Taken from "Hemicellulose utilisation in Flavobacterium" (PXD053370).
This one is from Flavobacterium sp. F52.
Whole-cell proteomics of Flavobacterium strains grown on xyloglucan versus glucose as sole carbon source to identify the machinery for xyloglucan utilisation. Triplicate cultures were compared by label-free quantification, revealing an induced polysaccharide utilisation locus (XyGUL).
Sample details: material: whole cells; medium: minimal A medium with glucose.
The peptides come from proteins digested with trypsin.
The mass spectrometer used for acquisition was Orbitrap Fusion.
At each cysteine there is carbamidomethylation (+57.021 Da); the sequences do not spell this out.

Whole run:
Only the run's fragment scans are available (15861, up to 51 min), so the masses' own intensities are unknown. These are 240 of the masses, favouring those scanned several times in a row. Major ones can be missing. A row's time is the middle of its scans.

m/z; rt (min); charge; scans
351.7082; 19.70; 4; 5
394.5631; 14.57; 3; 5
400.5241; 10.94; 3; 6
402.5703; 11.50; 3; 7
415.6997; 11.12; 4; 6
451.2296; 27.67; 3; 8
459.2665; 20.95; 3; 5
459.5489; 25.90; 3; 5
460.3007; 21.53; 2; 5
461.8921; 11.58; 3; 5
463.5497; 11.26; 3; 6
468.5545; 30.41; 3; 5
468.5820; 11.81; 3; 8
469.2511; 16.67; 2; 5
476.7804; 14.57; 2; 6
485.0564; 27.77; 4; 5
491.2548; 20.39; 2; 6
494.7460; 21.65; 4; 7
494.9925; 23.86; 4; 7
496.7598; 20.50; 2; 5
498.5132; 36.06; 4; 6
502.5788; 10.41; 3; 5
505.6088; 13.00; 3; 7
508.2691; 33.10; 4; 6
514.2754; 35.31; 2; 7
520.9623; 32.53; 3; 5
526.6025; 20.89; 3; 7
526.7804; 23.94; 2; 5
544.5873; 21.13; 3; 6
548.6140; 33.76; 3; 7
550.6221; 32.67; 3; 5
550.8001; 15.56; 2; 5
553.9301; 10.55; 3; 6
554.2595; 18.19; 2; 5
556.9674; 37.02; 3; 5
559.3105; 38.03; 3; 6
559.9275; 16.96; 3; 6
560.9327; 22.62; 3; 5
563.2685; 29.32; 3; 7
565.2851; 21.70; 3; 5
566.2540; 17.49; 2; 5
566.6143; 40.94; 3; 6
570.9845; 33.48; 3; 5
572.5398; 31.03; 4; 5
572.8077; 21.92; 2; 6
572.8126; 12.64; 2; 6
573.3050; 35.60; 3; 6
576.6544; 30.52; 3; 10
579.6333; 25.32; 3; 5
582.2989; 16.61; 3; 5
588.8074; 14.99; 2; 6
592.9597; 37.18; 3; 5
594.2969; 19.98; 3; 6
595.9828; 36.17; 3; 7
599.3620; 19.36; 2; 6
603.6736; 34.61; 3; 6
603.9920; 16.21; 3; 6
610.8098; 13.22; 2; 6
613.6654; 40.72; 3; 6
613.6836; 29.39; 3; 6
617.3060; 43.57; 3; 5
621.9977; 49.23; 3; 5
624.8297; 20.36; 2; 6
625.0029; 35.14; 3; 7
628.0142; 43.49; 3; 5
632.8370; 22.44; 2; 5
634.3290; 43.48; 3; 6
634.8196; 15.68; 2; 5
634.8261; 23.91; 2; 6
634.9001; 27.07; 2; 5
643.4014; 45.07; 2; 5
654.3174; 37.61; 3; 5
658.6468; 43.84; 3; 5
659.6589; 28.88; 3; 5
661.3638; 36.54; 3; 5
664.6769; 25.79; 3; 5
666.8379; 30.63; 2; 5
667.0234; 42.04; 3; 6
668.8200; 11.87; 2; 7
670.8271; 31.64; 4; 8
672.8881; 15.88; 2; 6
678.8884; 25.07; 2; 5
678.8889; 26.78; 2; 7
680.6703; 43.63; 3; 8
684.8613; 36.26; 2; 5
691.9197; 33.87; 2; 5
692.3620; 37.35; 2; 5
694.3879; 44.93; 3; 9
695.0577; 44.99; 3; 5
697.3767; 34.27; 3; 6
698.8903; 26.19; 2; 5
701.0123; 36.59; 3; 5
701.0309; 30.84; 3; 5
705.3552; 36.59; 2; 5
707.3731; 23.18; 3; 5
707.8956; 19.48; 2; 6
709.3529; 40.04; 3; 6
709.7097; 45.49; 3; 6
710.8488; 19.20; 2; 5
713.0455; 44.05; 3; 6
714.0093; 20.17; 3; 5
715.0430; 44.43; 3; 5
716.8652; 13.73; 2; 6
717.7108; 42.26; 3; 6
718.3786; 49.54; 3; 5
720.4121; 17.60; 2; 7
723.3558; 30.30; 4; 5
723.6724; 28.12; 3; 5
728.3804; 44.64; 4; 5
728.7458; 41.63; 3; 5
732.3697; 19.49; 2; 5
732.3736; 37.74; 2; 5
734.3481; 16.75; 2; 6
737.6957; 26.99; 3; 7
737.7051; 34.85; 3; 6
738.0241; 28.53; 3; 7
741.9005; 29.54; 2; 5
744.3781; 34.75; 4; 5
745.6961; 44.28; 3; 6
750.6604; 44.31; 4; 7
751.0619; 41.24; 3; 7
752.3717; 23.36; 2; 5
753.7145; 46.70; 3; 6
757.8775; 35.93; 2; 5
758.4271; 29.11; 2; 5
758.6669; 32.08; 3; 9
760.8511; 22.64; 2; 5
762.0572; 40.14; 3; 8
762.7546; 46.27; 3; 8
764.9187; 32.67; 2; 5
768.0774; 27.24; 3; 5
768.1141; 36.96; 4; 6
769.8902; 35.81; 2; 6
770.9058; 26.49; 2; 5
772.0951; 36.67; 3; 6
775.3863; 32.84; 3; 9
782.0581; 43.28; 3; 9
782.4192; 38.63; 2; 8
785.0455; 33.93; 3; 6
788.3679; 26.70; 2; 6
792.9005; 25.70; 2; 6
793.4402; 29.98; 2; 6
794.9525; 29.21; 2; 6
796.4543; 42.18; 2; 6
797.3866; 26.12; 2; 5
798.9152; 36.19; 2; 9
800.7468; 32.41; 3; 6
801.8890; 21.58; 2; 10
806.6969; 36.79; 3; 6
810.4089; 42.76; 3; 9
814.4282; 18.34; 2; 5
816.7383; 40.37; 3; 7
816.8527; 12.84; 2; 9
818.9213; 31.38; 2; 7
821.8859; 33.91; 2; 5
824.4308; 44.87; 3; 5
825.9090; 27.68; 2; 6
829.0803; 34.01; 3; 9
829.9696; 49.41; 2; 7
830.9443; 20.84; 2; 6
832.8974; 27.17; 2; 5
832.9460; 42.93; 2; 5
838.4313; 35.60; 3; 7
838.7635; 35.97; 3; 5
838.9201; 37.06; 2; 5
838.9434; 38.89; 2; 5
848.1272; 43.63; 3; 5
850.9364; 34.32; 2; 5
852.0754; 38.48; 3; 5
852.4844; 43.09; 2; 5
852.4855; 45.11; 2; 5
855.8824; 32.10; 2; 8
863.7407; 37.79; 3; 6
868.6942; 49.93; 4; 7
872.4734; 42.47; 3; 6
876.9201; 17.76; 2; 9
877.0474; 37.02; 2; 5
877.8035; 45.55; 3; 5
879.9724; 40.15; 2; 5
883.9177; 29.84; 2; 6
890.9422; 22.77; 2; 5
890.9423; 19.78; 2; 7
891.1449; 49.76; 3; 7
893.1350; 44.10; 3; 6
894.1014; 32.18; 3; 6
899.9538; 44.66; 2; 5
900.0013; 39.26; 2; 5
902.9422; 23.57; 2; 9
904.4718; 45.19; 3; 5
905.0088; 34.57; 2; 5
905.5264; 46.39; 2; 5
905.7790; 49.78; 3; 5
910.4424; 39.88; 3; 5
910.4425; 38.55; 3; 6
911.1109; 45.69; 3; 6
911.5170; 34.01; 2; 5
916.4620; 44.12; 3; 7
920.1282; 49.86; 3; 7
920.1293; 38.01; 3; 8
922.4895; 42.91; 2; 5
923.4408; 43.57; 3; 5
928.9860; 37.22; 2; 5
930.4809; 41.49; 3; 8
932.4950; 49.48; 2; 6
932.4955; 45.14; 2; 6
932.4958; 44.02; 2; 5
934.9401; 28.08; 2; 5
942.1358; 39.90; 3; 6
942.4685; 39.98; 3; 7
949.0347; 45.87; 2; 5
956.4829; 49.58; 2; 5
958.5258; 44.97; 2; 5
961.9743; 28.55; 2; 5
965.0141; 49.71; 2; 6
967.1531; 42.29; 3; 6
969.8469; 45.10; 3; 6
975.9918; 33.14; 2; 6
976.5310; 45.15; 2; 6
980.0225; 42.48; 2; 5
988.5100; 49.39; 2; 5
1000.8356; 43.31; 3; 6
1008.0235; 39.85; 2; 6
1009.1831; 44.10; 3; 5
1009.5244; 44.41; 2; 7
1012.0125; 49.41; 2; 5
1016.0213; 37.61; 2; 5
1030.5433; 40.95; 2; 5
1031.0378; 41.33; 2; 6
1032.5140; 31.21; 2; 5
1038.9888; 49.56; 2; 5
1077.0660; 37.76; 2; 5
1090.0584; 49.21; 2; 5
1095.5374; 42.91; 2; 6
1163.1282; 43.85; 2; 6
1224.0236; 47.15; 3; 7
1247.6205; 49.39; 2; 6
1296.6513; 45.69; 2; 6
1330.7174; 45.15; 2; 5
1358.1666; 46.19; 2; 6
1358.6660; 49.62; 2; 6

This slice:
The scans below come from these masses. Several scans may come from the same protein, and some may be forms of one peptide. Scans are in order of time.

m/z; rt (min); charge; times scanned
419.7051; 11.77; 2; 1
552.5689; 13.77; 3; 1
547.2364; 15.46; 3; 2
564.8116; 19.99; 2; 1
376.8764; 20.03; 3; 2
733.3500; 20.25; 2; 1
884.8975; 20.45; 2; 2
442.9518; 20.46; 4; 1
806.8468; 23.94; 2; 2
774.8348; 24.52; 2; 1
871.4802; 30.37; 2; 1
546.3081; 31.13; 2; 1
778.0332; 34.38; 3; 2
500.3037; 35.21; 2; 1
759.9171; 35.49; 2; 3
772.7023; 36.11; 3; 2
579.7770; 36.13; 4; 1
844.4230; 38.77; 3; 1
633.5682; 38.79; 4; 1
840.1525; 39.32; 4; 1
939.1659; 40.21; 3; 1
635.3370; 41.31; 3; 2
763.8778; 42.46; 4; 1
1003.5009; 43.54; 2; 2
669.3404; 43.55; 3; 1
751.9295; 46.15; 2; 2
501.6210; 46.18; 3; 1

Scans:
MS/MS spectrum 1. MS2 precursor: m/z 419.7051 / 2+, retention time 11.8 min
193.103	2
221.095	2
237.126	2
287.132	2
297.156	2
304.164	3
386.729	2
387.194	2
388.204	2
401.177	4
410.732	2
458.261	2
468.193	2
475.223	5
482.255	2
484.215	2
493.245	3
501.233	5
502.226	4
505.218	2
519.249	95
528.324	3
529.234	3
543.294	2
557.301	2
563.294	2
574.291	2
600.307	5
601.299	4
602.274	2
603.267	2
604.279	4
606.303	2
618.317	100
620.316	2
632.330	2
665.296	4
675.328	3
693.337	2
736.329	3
Candidate sequences:
1. GYVTNER (prob. 85%)
Source protein: Acetylornithine deacetylase/Succinyl-diaminopimelate desuccinylase (BB050_01256, A0A1G5B7J1, Flavobacterium anhuiense)
Peak identities:
m/z 221.10: b2+
m/z 287.13: y2-NH3+
m/z 304.16: y2+
m/z 401.18: y3-NH3+
m/z 501.23: y4-H2O+
m/z 502.23: y4-NH3+
m/z 519.25: y4+
m/z 600.31: y5-H2O+
m/z 601.30: y5-NH3+
m/z 618.32: y5+

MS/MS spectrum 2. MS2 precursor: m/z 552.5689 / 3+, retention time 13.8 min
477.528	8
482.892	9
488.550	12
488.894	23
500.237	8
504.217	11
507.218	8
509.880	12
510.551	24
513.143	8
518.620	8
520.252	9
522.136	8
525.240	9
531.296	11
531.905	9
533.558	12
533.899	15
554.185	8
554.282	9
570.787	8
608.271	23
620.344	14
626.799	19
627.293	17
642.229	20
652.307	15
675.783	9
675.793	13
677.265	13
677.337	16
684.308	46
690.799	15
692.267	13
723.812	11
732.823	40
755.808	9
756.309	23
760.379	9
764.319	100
Candidate sequences:
1. GACDDKGQM[Oxidation]YMHVK (prob. 80%)
2. GACDDKGQMYM[Oxidation]HVK (prob. 10%)
The doubt is over which residue is modified.
Source protein: Acetylornithine deacetylase/Succinyl-diaminopimelate desuccinylase (BB050_01256, A0A1G5B7J1, Flavobacterium anhuiense)
Peak identities, taking the likeliest candidate:
m/z 626.80: y10++
m/z 652.31: y11-CH4SO++
m/z 675.79: y11-NH3++
m/z 677.34: y5+
m/z 684.31: y11++
m/z 755.81: y12-NH3++
m/z 760.38: y6-CH4SO+
m/z 764.32: y12++

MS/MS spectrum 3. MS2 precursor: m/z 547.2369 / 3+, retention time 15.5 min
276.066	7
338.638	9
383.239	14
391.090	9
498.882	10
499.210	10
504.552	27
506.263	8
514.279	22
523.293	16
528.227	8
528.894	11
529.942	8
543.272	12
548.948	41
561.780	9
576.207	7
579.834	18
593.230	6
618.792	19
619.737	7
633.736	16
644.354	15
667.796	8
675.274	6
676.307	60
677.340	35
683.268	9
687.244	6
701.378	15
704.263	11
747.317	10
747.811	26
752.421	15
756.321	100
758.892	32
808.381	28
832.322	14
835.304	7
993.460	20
Candidate sequences:
1. GACDDKGQMYMHVK (prob. 99%)
Source protein: Acetylornithine deacetylase/Succinyl-diaminopimelate desuccinylase (BB050_01256, A0A1G5B7J1, Flavobacterium anhuiense)
Peak identities:
m/z 276.07: int. CD
m/z 383.24: y3+
m/z 391.09: int. CDD
m/z 504.55: y12+++
m/z 514.28: y4+
m/z 528.23: y13+++
m/z 618.79: y10++
m/z 667.80: y11-NH3++
m/z 676.31: y11++
m/z 677.34: y5+
m/z 704.26: b7+
m/z 747.81: y12-NH3++
m/z 756.32: y12++
m/z 808.38: y6+
m/z 832.32: b8+
m/z 993.46: y8+

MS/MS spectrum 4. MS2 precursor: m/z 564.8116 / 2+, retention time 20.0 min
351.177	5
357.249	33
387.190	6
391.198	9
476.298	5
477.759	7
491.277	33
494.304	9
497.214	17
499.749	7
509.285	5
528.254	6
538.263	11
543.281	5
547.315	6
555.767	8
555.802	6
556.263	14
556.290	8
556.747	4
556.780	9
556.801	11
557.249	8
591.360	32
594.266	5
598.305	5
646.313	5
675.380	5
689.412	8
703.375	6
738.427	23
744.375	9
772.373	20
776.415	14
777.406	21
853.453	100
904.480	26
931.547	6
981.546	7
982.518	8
Candidate sequences:
1. FKDFPHPLK (prob. 99%)
Source protein: 5-methyltetrahydrofolate--homocysteine methyltransferase (SAMN02927916_0422, A0ABY0L834, Flavobacterium anhuiense)
Peak identities:
m/z 357.25: y3+
m/z 391.20: b3+
m/z 476.30: y4-H2O+
m/z 491.28: y8++
m/z 494.30: y4+
m/z 497.21: int. DFPH
m/z 538.26: b4+
m/z 555.80: parent-H2O++
m/z 591.36: y5+
m/z 738.43: y6+
m/z 744.38: a6+
m/z 772.37: b6+
m/z 853.45: y7+
m/z 981.55: y8+
m/z 982.52: b8+

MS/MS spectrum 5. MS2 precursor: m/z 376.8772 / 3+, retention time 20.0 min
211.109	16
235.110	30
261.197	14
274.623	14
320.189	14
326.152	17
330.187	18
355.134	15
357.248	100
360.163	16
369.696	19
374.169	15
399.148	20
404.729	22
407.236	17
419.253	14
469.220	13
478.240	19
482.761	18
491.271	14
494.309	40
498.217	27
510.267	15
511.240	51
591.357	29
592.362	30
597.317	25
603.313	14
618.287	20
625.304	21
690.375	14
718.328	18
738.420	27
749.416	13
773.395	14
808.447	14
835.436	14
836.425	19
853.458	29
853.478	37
Same neutral mass as scan 4, at another charge and at about the same time. Shared peaks include scan 4's y3+, y4+, y5+, y6+, y7+ and y8++.
Candidate sequences:
1. FKDFPHPLK (prob. 99%)
Source protein: 5-methyltetrahydrofolate--homocysteine methyltransferase (SAMN02927916_0422, A0ABY0L834, Flavobacterium anhuiense)
Peak identities:
m/z 357.25: y3+
m/z 374.17: b3-NH3+
m/z 482.76: b8-H2O++
m/z 491.27: y8++
m/z 494.31: y4+
m/z 591.36: y5+
m/z 618.29: b5-NH3+
m/z 738.42: y6+
m/z 835.44: y7-H2O+
m/z 836.43: y7-NH3+
m/z 853.46: y7+

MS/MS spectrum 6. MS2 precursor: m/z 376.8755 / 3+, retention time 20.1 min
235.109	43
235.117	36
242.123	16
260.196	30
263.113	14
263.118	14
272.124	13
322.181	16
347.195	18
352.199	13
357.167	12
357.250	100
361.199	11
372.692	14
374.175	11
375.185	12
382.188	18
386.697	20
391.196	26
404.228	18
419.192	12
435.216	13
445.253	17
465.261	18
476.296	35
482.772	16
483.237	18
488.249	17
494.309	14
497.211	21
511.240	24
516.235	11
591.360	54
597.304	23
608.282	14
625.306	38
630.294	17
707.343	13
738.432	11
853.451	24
Same neutral mass as scan 4, at another charge and at about the same time. Shared peaks include that scan's b3+, y3+, y4+, y5+, y6+ and y7+.
Candidate sequences:
1. FKDFPHPLK (prob. 99%)
Source protein: 5-methyltetrahydrofolate--homocysteine methyltransferase (SAMN02927916_0422, A0ABY0L834, Flavobacterium anhuiense)
Peak identities:
m/z 260.20: y2+
m/z 357.25: y3+
m/z 361.20: y6-NH3++
m/z 374.18: b3-NH3+
m/z 382.19: int. FPH
m/z 386.70: b6++
m/z 391.20: b3+
m/z 435.22: b7++
m/z 445.25: int. PHPL
m/z 476.30: y4-H2O+
m/z 482.77: y8-NH3++
m/z 488.25: int. KDFP
m/z 494.31: y4+
m/z 497.21: int. DFPH
m/z 591.36: y5+
m/z 738.43: y6+
m/z 853.45: y7+

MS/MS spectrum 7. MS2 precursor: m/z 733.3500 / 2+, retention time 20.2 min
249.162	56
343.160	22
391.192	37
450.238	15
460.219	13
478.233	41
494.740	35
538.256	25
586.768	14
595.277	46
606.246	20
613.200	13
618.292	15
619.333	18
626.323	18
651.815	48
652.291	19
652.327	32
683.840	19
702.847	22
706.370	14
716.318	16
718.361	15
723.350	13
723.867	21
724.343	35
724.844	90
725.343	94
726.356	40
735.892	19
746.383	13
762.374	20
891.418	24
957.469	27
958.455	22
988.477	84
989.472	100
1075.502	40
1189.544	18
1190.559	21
Candidate sequences:
1. YLNSPESDIYHK (prob. 99%)
Source protein: DNA primase (dnaG, A0ABY0M778, Flavobacterium anhuiense)
Peak identities:
m/z 249.16: a2+
m/z 391.19: b3+
m/z 460.22: b4-H2O+
m/z 478.23: b4+
m/z 494.74: y8++
m/z 538.26: y9++
m/z 586.77: y10-NH3++
m/z 595.28: y10++
m/z 651.82: y11++
m/z 724.34: parent-H2O++
m/z 724.84: parent-NH3++
m/z 725.34: parent-NH3++ isotope
m/z 762.37: y6+
m/z 891.42: y7+
m/z 988.48: y8+
m/z 989.47: y8+ isotope
m/z 1075.50: y9+
m/z 1189.54: y10+

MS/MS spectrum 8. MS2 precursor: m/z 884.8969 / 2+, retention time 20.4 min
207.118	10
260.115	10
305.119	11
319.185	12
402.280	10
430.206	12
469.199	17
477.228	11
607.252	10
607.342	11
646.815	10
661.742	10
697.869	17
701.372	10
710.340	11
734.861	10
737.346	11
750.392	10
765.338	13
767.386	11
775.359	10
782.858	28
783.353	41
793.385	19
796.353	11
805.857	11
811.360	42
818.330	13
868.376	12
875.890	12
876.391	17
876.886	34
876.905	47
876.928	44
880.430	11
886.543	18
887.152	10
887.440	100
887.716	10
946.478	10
Candidate sequences:
1. FGPQTDEHDYEFKR (prob. 60%)
Source protein: Translation initiation factor IF-3 (infC, A0ABY0M4F6, Flavobacterium anhuiense), if the peptide is right
Peak identities:
m/z 430.21: b4+
m/z 782.86: y12++
m/z 783.35: y12++ isotope
m/z 811.36: y13++
m/z 875.89: parent-H2O++
m/z 876.39: parent-NH3++
m/z 876.89: parent-NH3++ isotope

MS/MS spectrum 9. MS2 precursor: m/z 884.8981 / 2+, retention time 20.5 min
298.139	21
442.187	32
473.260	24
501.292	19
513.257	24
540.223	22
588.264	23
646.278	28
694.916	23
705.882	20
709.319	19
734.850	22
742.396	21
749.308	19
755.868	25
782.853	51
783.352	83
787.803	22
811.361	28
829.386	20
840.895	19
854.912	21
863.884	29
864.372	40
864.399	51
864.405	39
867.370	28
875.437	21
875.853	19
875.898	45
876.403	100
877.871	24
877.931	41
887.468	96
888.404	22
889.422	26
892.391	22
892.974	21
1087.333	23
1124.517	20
Candidate sequences:
1. FGPQTDEHDYEFKR (prob. 90%)
Source protein: Translation initiation factor IF-3 (infC, A0ABY0M4F6, Flavobacterium anhuiense)
Peak identities:
m/z 646.28: b6+
m/z 742.40: y5+
m/z 782.85: y12++
m/z 783.35: y12++ isotope
m/z 811.36: y13++
m/z 875.90: parent-H2O++
m/z 876.40: parent-NH3++

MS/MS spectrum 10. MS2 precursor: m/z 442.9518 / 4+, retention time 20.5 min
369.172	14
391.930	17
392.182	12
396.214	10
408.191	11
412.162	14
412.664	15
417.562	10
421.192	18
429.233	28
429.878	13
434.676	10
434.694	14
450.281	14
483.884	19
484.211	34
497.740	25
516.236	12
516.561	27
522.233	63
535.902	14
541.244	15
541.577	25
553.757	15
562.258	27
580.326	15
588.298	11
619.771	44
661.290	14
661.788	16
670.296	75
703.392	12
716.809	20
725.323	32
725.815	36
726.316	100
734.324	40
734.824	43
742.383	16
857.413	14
Candidate sequences:
1. FGPQTDEHDYEFKR (prob. 99%)
Source protein: Translation initiation factor IF-3 (infC, A0ABY0M4F6, Flavobacterium anhuiense)
Peak identities:
m/z 391.93: y12++++
m/z 392.18: y12++++ isotope
m/z 450.28: y3+
m/z 497.74: y7++
m/z 522.23: y12+++
m/z 541.24: y13+++
m/z 541.58: y13+++ isotope
m/z 562.26: y8++
m/z 619.77: y9++
m/z 661.29: y10-H2O++
m/z 661.79: y10-NH3++
m/z 670.30: y10++
m/z 725.32: y11-H2O++
m/z 725.82: y11-NH3++
m/z 734.32: y11++
m/z 734.82: y11++ isotope
m/z 742.38: y5+
m/z 857.41: y6+

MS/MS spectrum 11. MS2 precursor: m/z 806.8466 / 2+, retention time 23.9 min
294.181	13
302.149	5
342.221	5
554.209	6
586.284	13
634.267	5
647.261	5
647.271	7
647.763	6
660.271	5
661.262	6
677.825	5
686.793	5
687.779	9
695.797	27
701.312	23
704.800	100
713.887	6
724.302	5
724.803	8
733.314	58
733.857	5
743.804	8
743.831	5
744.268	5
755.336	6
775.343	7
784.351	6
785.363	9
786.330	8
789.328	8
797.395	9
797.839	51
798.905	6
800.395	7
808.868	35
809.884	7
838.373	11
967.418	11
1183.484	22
Compared with scan 10, the neutral mass is about 156.10 Da lighter. Moved by the same mass: scan 10's y3+ to 294.18 (y2+ here), y5+ to 586.28 (y4+ here), y6+ to 701.31 (y5+ here).
Candidate sequences:
1. FGPQTDEHDYEFK (prob. 99%)
Source protein: Translation initiation factor IF-3 (infC, A0ABY0M4F6, Flavobacterium anhuiense)
Peak identities:
m/z 294.18: y2+
m/z 302.15: b3+
m/z 586.28: y4+
m/z 647.27: y10-H2O++
m/z 647.76: y10-NH3++
m/z 660.27: b11++
m/z 695.80: y11-H2O++
m/z 701.31: y5+
m/z 704.80: y11++
m/z 724.30: y12-H2O++
m/z 724.80: b12-H2O++
m/z 733.31: y12++
m/z 797.84: parent-H2O++
m/z 838.37: y6+
m/z 967.42: y7+
m/z 1183.48: y9+

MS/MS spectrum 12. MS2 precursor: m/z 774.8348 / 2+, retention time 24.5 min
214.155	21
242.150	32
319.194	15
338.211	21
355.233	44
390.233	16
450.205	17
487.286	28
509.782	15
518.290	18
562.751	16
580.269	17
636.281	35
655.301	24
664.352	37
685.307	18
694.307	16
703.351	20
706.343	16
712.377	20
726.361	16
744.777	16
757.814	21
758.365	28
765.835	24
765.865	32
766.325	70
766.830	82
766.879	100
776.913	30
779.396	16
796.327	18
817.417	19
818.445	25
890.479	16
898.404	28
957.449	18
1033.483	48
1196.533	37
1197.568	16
Candidate sequences:
1. YNFSEEDFRGER (prob. 90%)
Source protein: 5-methyltetrahydrofolate--homocysteine methyltransferase (SAMN02927916_0422, A0ABY0L834, Flavobacterium anhuiense)
Peak identities:
m/z 562.75: y9++
m/z 636.28: y10++
m/z 664.35: y5+
m/z 765.84: parent-H2O++
m/z 766.33: parent-NH3++
m/z 766.83: parent-NH3++ isotope

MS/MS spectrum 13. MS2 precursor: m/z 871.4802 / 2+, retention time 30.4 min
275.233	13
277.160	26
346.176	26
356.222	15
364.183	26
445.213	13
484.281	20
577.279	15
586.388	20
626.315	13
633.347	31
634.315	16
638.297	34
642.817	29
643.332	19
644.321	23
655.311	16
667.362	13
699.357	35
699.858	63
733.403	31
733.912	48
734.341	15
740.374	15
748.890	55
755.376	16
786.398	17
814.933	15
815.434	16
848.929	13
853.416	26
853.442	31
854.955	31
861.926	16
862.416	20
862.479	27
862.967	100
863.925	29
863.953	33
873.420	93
Candidate sequences:
1. LYSIGNHSGNIQLVVK (prob. 99%)
Source protein: NADPH--hemoprotein reductase (cysJ, A0AAC9D2M9, Flavobacterium anhuiense)
Peak identities:
m/z 346.18: b3-H2O+
m/z 364.18: b3+
m/z 586.39: y5+
m/z 633.35: y12++
m/z 642.82: b12++
m/z 699.36: b13++
m/z 733.40: y14++
m/z 740.37: b14-NH3++
m/z 748.89: b14++
m/z 814.93: y15++
m/z 815.43: y15++ isotope
m/z 862.48: parent-H2O++
m/z 862.97: parent-NH3++

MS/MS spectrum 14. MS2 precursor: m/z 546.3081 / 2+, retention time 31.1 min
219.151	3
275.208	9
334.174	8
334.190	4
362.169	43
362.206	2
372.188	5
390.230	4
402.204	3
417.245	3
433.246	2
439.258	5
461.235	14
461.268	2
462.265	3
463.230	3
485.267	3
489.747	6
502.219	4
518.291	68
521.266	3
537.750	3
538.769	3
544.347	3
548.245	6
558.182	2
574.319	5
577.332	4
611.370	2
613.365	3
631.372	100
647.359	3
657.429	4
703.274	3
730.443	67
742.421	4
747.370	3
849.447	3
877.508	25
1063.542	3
Candidate sequences:
1. DFVVIKNEK (prob. 45%)
2. DVFVIKNEK (prob. 45%)
The order of two neighbouring residues is in doubt.
Peak identities, taking the likeliest candidate:
m/z 334.17: a3+
m/z 362.17: b3+
m/z 372.19: y3-H2O+
m/z 461.24: b4+
m/z 485.27: int. IKNE
m/z 518.29: y4+
m/z 574.32: b5+
m/z 613.37: y5-H2O+
m/z 631.37: y5+
m/z 730.44: y6+

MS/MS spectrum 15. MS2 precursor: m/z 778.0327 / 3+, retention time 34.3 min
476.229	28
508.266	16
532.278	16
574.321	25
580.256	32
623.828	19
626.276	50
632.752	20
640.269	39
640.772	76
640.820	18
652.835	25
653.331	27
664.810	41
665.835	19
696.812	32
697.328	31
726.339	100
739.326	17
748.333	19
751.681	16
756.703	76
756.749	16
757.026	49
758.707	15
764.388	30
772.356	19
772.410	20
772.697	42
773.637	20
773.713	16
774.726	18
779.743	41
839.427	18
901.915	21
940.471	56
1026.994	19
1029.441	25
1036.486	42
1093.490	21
Candidate sequences:
1. M[Oxidation]IASLHDEN[Deamidated]NHITIPGFYDK (prob. 65%)
2. M[Oxidation]IASLHDENN[Deamidated]HITIPGFYDK (prob. 20%)
The doubt is over which residue is modified.
Source protein: Acetylornithine deacetylase/Succinyl-diaminopimelate desuccinylase (BB050_01256, A0A1G5B7J1, Flavobacterium anhuiense)
Peak identities, taking the likeliest candidate:
m/z 532.28: b5+
m/z 640.27: b11++
m/z 652.84: y11++
m/z 653.33: y11++ isotope
m/z 696.81: b12++
m/z 726.34: y6+
m/z 756.70: parent-CH4SO+++
m/z 772.36: parent-NH3+++
m/z 772.70: parent-NH3+++ isotope
m/z 839.43: y7+
m/z 940.47: y8+
m/z 1036.49: y18++
m/z 1093.49: b19++

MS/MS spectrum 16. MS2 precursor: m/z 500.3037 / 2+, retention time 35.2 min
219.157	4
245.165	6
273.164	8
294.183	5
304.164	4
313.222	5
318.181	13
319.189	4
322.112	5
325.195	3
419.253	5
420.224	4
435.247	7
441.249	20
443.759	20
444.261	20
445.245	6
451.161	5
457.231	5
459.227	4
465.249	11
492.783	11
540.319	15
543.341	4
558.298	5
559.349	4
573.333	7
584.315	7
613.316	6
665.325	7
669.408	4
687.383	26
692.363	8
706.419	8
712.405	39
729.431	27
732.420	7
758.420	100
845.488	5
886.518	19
Candidate sequences:
1. LKAFVFFK (prob. 99%)
Source protein: Translation initiation factor IF-3 (infC, A0ABY0M4F6, Flavobacterium anhuiense)
Peak identities:
m/z 294.18: y2+
m/z 313.22: b3+
m/z 318.18: int. AFV
m/z 435.25: y7-NH3++
m/z 441.25: y3+
m/z 443.76: y7++
m/z 444.26: y7++ isotope
m/z 465.25: int. AFVF
m/z 540.32: y4+
m/z 559.35: b5+
m/z 687.38: y5+
m/z 706.42: b6+
m/z 758.42: y6+
m/z 886.52: y7+

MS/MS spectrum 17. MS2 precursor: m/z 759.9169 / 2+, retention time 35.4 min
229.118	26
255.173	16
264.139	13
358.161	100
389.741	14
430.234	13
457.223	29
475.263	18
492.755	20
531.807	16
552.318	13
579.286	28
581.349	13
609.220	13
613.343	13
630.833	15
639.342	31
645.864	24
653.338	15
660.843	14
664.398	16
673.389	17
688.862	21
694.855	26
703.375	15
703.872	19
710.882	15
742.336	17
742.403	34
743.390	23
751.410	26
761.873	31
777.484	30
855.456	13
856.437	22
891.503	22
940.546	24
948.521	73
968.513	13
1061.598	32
Candidate sequences:
1. VEEVIGDFVNLKR selected as M+1 (prob. 75%)
Source protein: DNA primase (dnaG, A0ABY0M778, Flavobacterium anhuiense), if the peptide is right
Peak identities:
m/z 229.12: b2+
m/z 358.16: b3+
m/z 457.22: b4+
m/z 891.50: y7+
m/z 948.52: y8+
m/z 1061.60: y9+

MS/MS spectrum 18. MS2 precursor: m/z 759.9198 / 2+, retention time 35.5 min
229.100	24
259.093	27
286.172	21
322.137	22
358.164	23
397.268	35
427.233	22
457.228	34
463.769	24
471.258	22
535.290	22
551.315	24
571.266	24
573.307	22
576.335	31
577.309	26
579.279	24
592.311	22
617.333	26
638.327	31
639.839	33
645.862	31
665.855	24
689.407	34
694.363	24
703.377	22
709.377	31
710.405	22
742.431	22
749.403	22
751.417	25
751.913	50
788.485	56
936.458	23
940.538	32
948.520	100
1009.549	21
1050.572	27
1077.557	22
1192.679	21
Candidate sequences:
1. VEEVIGDFVNLKR selected as M+1 (prob. 50%)
Source protein: DNA primase (dnaG, A0ABY0M778, Flavobacterium anhuiense), if the peptide is right
Peak identities:
m/z 358.16: b3+
m/z 457.23: b4+
m/z 948.52: y8+

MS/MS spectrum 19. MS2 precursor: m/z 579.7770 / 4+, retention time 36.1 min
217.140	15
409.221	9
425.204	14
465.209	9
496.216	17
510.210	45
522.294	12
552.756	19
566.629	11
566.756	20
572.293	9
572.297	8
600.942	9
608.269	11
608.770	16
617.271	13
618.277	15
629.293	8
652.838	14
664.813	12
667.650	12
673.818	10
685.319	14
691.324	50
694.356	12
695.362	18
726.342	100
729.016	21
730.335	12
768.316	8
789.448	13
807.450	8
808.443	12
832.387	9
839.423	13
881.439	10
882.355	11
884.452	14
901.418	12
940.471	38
Candidate sequences:
1. MIASLHDEN[Deamidated]NHITIPGFYDK (prob. 65%)
2. MIASLHDENN[Deamidated]HITIPGFYDK (prob. 30%)
The doubt is over which residue is modified.
Source protein: Acetylornithine deacetylase/Succinyl-diaminopimelate desuccinylase (BB050_01256, A0A1G5B7J1, Flavobacterium anhuiense)
Peak identities, taking the likeliest candidate:
m/z 217.14: a2+
m/z 409.22: int. ASLH
m/z 425.20: y3+
m/z 465.21: int. PGFY
m/z 600.94: y15+++
m/z 629.29: y5+
m/z 652.84: y11++
m/z 667.65: y17+++
m/z 691.32: y18+++
m/z 726.34: y6+
m/z 729.02: y19+++
m/z 730.34: b13-H2O++
m/z 832.39: y14++
m/z 839.42: y7+
m/z 940.47: y8+

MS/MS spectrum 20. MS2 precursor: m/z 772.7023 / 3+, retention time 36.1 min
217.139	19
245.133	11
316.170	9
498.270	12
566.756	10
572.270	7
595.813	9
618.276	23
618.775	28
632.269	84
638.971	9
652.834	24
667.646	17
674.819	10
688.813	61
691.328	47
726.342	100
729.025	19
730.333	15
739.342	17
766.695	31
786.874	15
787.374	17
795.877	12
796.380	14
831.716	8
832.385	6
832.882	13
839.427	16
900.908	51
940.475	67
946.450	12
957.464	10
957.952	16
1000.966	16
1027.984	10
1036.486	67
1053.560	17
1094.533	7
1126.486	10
Candidate sequences:
1. MIASLHDEN[Deamidated]NHITIPGFYDK (prob. 85%)
2. MIASLHDENN[Deamidated]HITIPGFYDK (prob. 10%)
The doubt is over which residue is modified.
Source protein: Acetylornithine deacetylase/Succinyl-diaminopimelate desuccinylase (BB050_01256, A0A1G5B7J1, Flavobacterium anhuiense)
Peak identities, taking the likeliest candidate:
m/z 217.14: a2+
m/z 245.13: b2+
m/z 316.17: b3+
m/z 498.27: b5-H2O+
m/z 572.27: y4+
m/z 595.81: y10++
m/z 632.27: b11++
m/z 652.83: y11++
m/z 667.65: y17+++
m/z 688.81: b12++
m/z 691.33: y18+++
m/z 726.34: y6+
m/z 729.03: y19+++
m/z 730.33: b13-H2O++
m/z 739.34: b13++
m/z 766.70: parent-H2O+++
m/z 786.87: b14-H2O++
m/z 787.37: b14-NH3++
m/z 795.88: b14++
m/z 796.38: b14++ isotope
m/z 832.39: y14++
m/z 839.43: y7+
m/z 900.91: y15++
m/z 940.48: y8+
m/z 946.45: b17++
m/z 957.46: y16++
m/z 1000.97: y17++
m/z 1027.98: b18++
m/z 1036.49: y18++
m/z 1053.56: y9+
m/z 1126.49: b10+

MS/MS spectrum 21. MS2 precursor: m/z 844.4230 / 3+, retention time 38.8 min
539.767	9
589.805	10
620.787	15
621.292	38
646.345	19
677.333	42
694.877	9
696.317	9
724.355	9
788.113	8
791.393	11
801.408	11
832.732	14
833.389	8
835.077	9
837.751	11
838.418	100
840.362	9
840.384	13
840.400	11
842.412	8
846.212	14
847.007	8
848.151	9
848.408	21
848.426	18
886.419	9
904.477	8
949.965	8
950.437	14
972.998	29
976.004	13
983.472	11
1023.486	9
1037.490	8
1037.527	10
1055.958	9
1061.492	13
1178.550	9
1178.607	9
Candidate sequences:
1. ESEIQHLLIDLPSVDKEHDEGK (prob. 90%)
Source protein: Putative metal-dependent hydrolase (NU08_0976, A0A444W2V2, Flavobacterium anhuiense)
Peak identities:
m/z 589.81: b10++
m/z 620.79: y11++
m/z 646.35: b11++
m/z 677.33: y12++
m/z 694.88: b12++
m/z 791.39: y14++
m/z 801.41: y21+++
m/z 838.42: parent-H2O+++
m/z 842.41: y7+
m/z 904.48: y16++
m/z 973.00: y17++
m/z 1178.61: b10+

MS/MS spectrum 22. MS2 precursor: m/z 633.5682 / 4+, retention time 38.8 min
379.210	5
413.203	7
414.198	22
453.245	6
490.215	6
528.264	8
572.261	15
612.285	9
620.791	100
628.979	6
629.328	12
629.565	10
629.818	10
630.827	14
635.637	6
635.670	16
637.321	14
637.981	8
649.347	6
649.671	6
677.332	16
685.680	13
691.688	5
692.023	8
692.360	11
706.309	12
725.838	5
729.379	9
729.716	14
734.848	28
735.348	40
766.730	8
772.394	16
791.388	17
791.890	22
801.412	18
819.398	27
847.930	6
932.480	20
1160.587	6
The same neutral mass as scan 21, in a different charge state and at about the same time. The peaks in common include scan 21's y11++, y12++, y14++ and y21+++.
Candidate sequences:
1. ESEIQHLLIDLPSVDKEHDEGK (prob. 99%)
Source protein: Putative metal-dependent hydrolase (NU08_0976, A0A444W2V2, Flavobacterium anhuiense)
Peak identities:
m/z 413.20: int. DLPS
m/z 414.20: y11+++
m/z 572.26: y10++
m/z 612.29: y11-NH3++
m/z 620.79: y11++
m/z 649.67: b17+++
m/z 677.33: y12++
m/z 691.69: y18+++
m/z 692.02: y18+++ isotope
m/z 692.36: y18+++ 2nd isotope
m/z 706.31: b6-H2O+
m/z 725.84: y13-H2O++
m/z 729.38: y19+++
m/z 729.72: y19+++ isotope
m/z 734.85: y13++
m/z 735.35: y13++ isotope
m/z 772.39: y20+++
m/z 791.39: y14++
m/z 791.89: y14++ isotope
m/z 801.41: y21+++
m/z 819.40: b7-H2O+
m/z 847.93: y15++
m/z 932.48: b8-H2O+
m/z 1160.59: b10-H2O+

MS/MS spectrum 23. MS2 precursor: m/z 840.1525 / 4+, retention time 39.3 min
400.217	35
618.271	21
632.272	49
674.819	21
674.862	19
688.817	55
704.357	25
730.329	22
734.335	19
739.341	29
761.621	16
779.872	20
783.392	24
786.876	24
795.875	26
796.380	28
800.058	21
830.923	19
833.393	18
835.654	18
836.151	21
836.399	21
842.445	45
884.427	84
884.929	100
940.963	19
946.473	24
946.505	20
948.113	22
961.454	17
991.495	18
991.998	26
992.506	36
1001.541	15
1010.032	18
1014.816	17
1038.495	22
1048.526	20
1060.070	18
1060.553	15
Candidate sequences:
1. MIASLHDENNHITIPGFYDKVEELSAEER (prob. 90%)
Source protein: Acetylornithine deacetylase/Succinyl-diaminopimelate desuccinylase (BB050_01256, A0A1G5B7J1, Flavobacterium anhuiense)
Peak identities:
m/z 704.36: y6+
m/z 730.33: b13-NH3++
m/z 786.88: b14-NH3++
m/z 833.39: y7+
m/z 835.65: parent-H2O++++
m/z 836.40: y14++
m/z 884.93: y15++
m/z 948.11: y24+++
m/z 992.00: y17++
m/z 992.51: y17++ isotope
m/z 1014.82: y26+++
m/z 1038.50: y27+++
m/z 1048.53: y18++

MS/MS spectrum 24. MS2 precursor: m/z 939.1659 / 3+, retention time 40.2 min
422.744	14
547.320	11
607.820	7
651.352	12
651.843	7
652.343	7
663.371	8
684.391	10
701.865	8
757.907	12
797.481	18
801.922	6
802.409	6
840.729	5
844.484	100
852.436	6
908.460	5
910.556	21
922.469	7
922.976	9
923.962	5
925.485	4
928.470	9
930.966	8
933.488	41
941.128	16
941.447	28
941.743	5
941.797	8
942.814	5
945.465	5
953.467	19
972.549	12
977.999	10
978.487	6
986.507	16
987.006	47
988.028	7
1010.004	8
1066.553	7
Candidate sequences:
1. LKN[Deamidated]DVILISDTGMISNQQPSITTGLR (prob. 80%)
Source protein: Acetylornithine deacetylase/Succinyl-diaminopimelate desuccinylase (BB050_01256, A0A1G5B7J1, Flavobacterium anhuiense), if the peptide is right
Peak identities:
m/z 422.74: y8++
m/z 547.32: y5+
m/z 607.82: y11++
m/z 651.35: y12++
m/z 684.39: b6+
m/z 757.91: b14++
m/z 797.48: b7+
m/z 801.92: y15++
m/z 844.48: y8+
m/z 852.44: y16++
m/z 910.56: b8+
m/z 922.47: b17++
m/z 922.98: b17++ isotope
m/z 933.49: parent-NH3+++
m/z 953.47: y18++
m/z 972.55: y9+
m/z 978.00: b18-NH3++
m/z 986.51: b18++
m/z 1010.00: y19++
m/z 1066.55: y20++

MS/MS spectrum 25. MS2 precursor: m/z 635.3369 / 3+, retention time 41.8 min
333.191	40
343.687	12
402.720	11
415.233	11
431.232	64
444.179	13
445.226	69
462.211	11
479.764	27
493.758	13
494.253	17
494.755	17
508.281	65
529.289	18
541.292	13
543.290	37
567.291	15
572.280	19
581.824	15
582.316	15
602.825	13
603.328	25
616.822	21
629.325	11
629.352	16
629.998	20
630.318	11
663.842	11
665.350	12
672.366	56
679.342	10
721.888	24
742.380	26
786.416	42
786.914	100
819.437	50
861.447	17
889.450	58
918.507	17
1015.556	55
Candidate sequences:
1. RDGDKLGFPVFPLEWK (prob. 99%)
Peak identities:
m/z 333.19: y2+
m/z 415.23: int. LGFP
m/z 444.18: b4+
m/z 445.23: b8++
m/z 493.76: b9++
m/z 508.28: y8++
m/z 543.29: b10++
m/z 572.28: b5+
m/z 581.82: y9++
m/z 616.82: b11++
m/z 629.33: parent-H2O+++
m/z 665.35: b12++
m/z 672.37: y5+
m/z 721.89: b13++
m/z 742.38: b7+
m/z 786.42: b14++
m/z 819.44: y6+
m/z 889.45: b8+
m/z 918.51: y7+
m/z 1015.56: y8+

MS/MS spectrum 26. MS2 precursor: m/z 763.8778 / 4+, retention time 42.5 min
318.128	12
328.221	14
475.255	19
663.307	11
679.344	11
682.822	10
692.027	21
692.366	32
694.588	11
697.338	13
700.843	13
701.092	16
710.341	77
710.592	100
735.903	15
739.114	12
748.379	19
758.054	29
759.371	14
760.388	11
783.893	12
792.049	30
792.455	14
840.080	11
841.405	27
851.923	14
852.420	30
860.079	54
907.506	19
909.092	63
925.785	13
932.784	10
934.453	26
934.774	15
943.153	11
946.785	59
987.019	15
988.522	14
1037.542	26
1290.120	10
Candidate sequences:
1. TILM[Oxidation]GFGLDSDAIHSPNEHFGIFNYLK (prob. 60%)
Source protein: Acetylornithine deacetylase/Succinyl-diaminopimelate desuccinylase (BB050_01256, A0A1G5B7J1, Flavobacterium anhuiense), if the peptide is right
Peak identities:
m/z 328.22: b3+
m/z 475.26: b4+
m/z 679.34: b6+
m/z 710.34: y25++++
m/z 710.59: y25++++ isotope
m/z 759.37: parent-H2O++++
m/z 792.05: y21+++
m/z 851.92: y14++
m/z 860.08: y23+++
m/z 909.09: y24+++
m/z 946.79: y25+++

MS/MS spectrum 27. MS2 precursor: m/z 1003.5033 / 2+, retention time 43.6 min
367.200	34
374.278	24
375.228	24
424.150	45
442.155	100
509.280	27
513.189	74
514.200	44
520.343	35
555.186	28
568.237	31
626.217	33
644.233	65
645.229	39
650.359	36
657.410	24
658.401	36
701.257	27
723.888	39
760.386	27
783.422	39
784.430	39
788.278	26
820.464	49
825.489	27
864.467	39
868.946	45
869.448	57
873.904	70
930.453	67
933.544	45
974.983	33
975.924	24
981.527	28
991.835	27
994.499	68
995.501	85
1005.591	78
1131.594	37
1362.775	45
Candidate sequences:
1. GPDGDAMGSTLALYHFLLK (prob. 99%)
Source protein: Bifunctional oligoribonuclease and PAP phosphatase NrnA (nrnA, A0AAC9CWR1, Flavobacterium anhuiense)
Peak identities:
m/z 424.15: b5-H2O+
m/z 442.16: b5+
m/z 513.19: b6+
m/z 520.34: y4+
m/z 626.22: b7-H2O+
m/z 644.23: b7+
m/z 657.41: y5+
m/z 701.26: b8+
m/z 788.28: b9+
m/z 820.46: y6+
m/z 868.95: y16++
m/z 869.45: y16++ isotope
m/z 873.90: b17++
m/z 930.45: b18++
m/z 933.54: y7+
m/z 974.98: y18++
m/z 994.50: parent-H2O++
m/z 1362.78: y12+

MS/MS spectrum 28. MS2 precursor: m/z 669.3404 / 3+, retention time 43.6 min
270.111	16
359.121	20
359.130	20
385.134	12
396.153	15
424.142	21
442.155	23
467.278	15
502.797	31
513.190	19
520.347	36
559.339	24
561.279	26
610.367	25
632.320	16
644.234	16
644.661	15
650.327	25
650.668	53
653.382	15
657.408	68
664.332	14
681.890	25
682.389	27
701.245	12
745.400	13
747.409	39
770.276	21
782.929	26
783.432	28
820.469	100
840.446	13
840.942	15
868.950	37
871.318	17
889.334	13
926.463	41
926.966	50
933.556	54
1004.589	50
The same neutral mass as scan 27, in a different charge state and at about the same time. Shared peaks include scan 27's b6+, b7+, b8+, y4+, y5+, y6+, y7+ and y16++.
Candidate sequences:
1. GPDGDAMGSTLALYHFLLK (prob. 99%)
Source protein: Bifunctional oligoribonuclease and PAP phosphatase NrnA (nrnA, A0AAC9CWR1, Flavobacterium anhuiense)
Peak identities:
m/z 270.11: b3+
m/z 359.12: int. DGDA
m/z 385.13: int. PDGD
m/z 424.14: b5-H2O+
m/z 442.16: b5+
m/z 467.28: y7++
m/z 502.80: y8++
m/z 513.19: b6+
m/z 520.35: y4+
m/z 559.34: y9++
m/z 561.28: int. LYHF
m/z 644.23: b7+
m/z 650.33: y18+++
m/z 653.38: y11++
m/z 657.41: y5+
m/z 681.89: y12++
m/z 682.39: y12++ isotope
m/z 701.25: b8+
m/z 747.41: y13++
m/z 770.28: b9-H2O+
m/z 782.93: y14++
m/z 783.43: y14++ isotope
m/z 820.47: y6+
m/z 840.45: y15++
m/z 840.94: y15++ isotope
m/z 868.95: y16++
m/z 871.32: b10-H2O+
m/z 889.33: b10+
m/z 926.46: y17++
m/z 926.97: y17++ isotope
m/z 933.56: y7+
m/z 1004.59: y8+

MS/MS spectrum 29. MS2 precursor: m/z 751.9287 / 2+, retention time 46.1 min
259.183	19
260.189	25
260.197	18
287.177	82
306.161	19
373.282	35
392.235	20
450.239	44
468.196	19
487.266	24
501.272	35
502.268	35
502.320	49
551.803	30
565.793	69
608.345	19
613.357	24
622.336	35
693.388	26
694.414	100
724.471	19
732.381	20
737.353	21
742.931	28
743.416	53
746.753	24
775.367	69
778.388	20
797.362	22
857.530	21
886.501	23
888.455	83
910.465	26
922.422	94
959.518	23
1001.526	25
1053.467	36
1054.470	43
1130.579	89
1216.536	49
Candidate sequences:
1. DRFINELIELLK (prob. 98%)
Source protein: Acetylornithine deacetylase/Succinyl-diaminopimelate desuccinylase (BB050_01256, A0A1G5B7J1, Flavobacterium anhuiense)
Peak identities:
m/z 260.20: y2+
m/z 373.28: y3+
m/z 501.27: b8++
m/z 502.32: y4+
m/z 565.79: b9++
m/z 622.34: b10++
m/z 694.41: y11++
m/z 742.93: parent-H2O++
m/z 743.42: parent-NH3++
m/z 775.37: b6+
m/z 857.53: y7+
m/z 888.46: b7+
m/z 1001.53: b8+
m/z 1130.58: b9+

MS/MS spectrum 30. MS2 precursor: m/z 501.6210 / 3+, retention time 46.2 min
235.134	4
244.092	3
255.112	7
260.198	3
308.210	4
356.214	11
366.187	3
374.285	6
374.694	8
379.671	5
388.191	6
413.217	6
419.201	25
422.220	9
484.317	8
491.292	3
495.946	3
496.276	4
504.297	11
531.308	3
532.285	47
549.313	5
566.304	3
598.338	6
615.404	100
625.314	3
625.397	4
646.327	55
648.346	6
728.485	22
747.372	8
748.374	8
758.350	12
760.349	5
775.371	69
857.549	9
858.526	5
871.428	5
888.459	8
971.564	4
The same neutral mass as scan 29, at another charge and at about the same time. Recurring here: that scan's b6+, b7+, y2+ and y7+.
Candidate sequences:
1. DRFINELIELLK (prob. 99%)
Source protein: Acetylornithine deacetylase/Succinyl-diaminopimelate desuccinylase (BB050_01256, A0A1G5B7J1, Flavobacterium anhuiense)
Peak identities:
m/z 244.09: int. NE
m/z 255.11: b2-NH3+
m/z 260.20: y2+
m/z 308.21: y5++
m/z 356.21: int. ELI
m/z 379.67: b6-NH3++
m/z 388.19: b6++
m/z 419.20: b3+
m/z 484.32: y4-H2O+
m/z 495.95: parent-NH3+++
m/z 496.28: parent-NH3+++ isotope
m/z 532.29: b4+
m/z 615.40: y5+
m/z 646.33: b5+
m/z 728.49: y6+
m/z 747.37: a6+
m/z 758.35: b6-NH3+
m/z 775.37: b6+
m/z 857.55: y7+
m/z 871.43: b7-NH3+
m/z 888.46: b7+
m/z 971.56: y8+

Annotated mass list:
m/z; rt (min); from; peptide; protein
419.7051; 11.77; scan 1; GYVTNER; Acetylornithine deacetylase/Succinyl-diaminopimelate desuccinylase (A0A1G5B7J1)
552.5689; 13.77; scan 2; GACDDKGQM[Oxidation]YMHVK (site uncertain); Acetylornithine deacetylase/Succinyl-diaminopimelate desuccinylase (A0A1G5B7J1)
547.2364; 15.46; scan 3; GACDDKGQMYMHVK; Acetylornithine deacetylase/Succinyl-diaminopimelate desuccinylase (A0A1G5B7J1)
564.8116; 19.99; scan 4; FKDFPHPLK; 5-methyltetrahydrofolate--homocysteine methyltransferase (A0ABY0L834)
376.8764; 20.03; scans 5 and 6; FKDFPHPLK; 5-methyltetrahydrofolate--homocysteine methyltransferase (A0ABY0L834)
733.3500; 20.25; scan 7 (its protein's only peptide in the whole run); YLNSPESDIYHK; dnaG (rests on one peptide)
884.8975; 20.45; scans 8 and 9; FGPQTDEHDYEFKR; infC
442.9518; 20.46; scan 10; FGPQTDEHDYEFKR; infC
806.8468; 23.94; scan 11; FGPQTDEHDYEFK; infC
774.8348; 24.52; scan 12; YNFSEEDFRGER; 5-methyltetrahydrofolate--homocysteine methyltransferase (A0ABY0L834)
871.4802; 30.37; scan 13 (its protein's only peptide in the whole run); LYSIGNHSGNIQLVVK; cysJ (rests on one peptide)
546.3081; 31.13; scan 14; DFVVIKNEK (only a guess); -
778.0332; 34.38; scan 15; M[Oxidation]IASLHDEN[Deamidated]NHITIPGFYDK (site uncertain); Acetylornithine deacetylase/Succinyl-diaminopimelate desuccinylase (A0A1G5B7J1)
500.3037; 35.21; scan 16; LKAFVFFK; infC
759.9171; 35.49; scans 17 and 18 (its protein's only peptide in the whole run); VEEVIGDFVNLKR selected as M+1 (uncertain); dnaG, if the peptide is right (rests on one peptide)
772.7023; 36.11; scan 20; MIASLHDEN[Deamidated]NHITIPGFYDK (site uncertain); Acetylornithine deacetylase/Succinyl-diaminopimelate desuccinylase (A0A1G5B7J1)
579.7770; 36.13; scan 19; MIASLHDEN[Deamidated]NHITIPGFYDK (site uncertain); Acetylornithine deacetylase/Succinyl-diaminopimelate desuccinylase (A0A1G5B7J1)
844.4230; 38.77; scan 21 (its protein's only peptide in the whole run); ESEIQHLLIDLPSVDKEHDEGK; Putative metal-dependent hydrolase (A0A444W2V2) (rests on one peptide)
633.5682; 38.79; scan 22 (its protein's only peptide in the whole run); ESEIQHLLIDLPSVDKEHDEGK; Putative metal-dependent hydrolase (A0A444W2V2) (rests on one peptide)
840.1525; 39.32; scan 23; MIASLHDENNHITIPGFYDKVEELSAEER; Acetylornithine deacetylase/Succinyl-diaminopimelate desuccinylase (A0A1G5B7J1)
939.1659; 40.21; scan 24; LKN[Deamidated]DVILISDTGMISNQQPSITTGLR (uncertain); Acetylornithine deacetylase/Succinyl-diaminopimelate desuccinylase (A0A1G5B7J1), if the peptide is right
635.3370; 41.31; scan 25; RDGDKLGFPVFPLEWK; -
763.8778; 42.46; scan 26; TILM[Oxidation]GFGLDSDAIHSPNEHFGIFNYLK (uncertain); Acetylornithine deacetylase/Succinyl-diaminopimelate desuccinylase (A0A1G5B7J1), if the peptide is right
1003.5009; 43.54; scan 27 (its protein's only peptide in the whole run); GPDGDAMGSTLALYHFLLK; nrnA (rests on one peptide)
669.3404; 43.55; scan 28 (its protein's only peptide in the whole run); GPDGDAMGSTLALYHFLLK; nrnA (rests on one peptide)
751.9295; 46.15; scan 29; DRFINELIELLK; Acetylornithine deacetylase/Succinyl-diaminopimelate desuccinylase (A0A1G5B7J1)
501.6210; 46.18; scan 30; DRFINELIELLK; Acetylornithine deacetylase/Succinyl-diaminopimelate desuccinylase (A0A1G5B7J1)

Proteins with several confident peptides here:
- Scans 1, 2, 3, 15, 19, 20, 23, 29 and 30: 5 peptides of Acetylornithine deacetylase/Succinyl-diaminopimelate desuccinylase (BB050_01256, A0A1G5B7J1, Flavobacterium anhuiense). These scans cover residues 13-24, 122-135, 236-264 and 291-297 of its 462 residues. Scans 24 and 26 may belong here too.
- Scans 4, 5, 6 and 12: 2 peptides of 5-methyltetrahydrofolate--homocysteine methyltransferase (SAMN02927916_0422, A0ABY0L834, Flavobacterium anhuiense). These scans cover residues 27-47 of its 334 residues.
- Scans 9, 10, 11 and 16: 3 peptides of Translation initiation factor IF-3 (infC, A0ABY0M4F6, Flavobacterium anhuiense). These scans cover residues 101-114 and 127-134 of its 182 residues. Scan 8 may belong here too.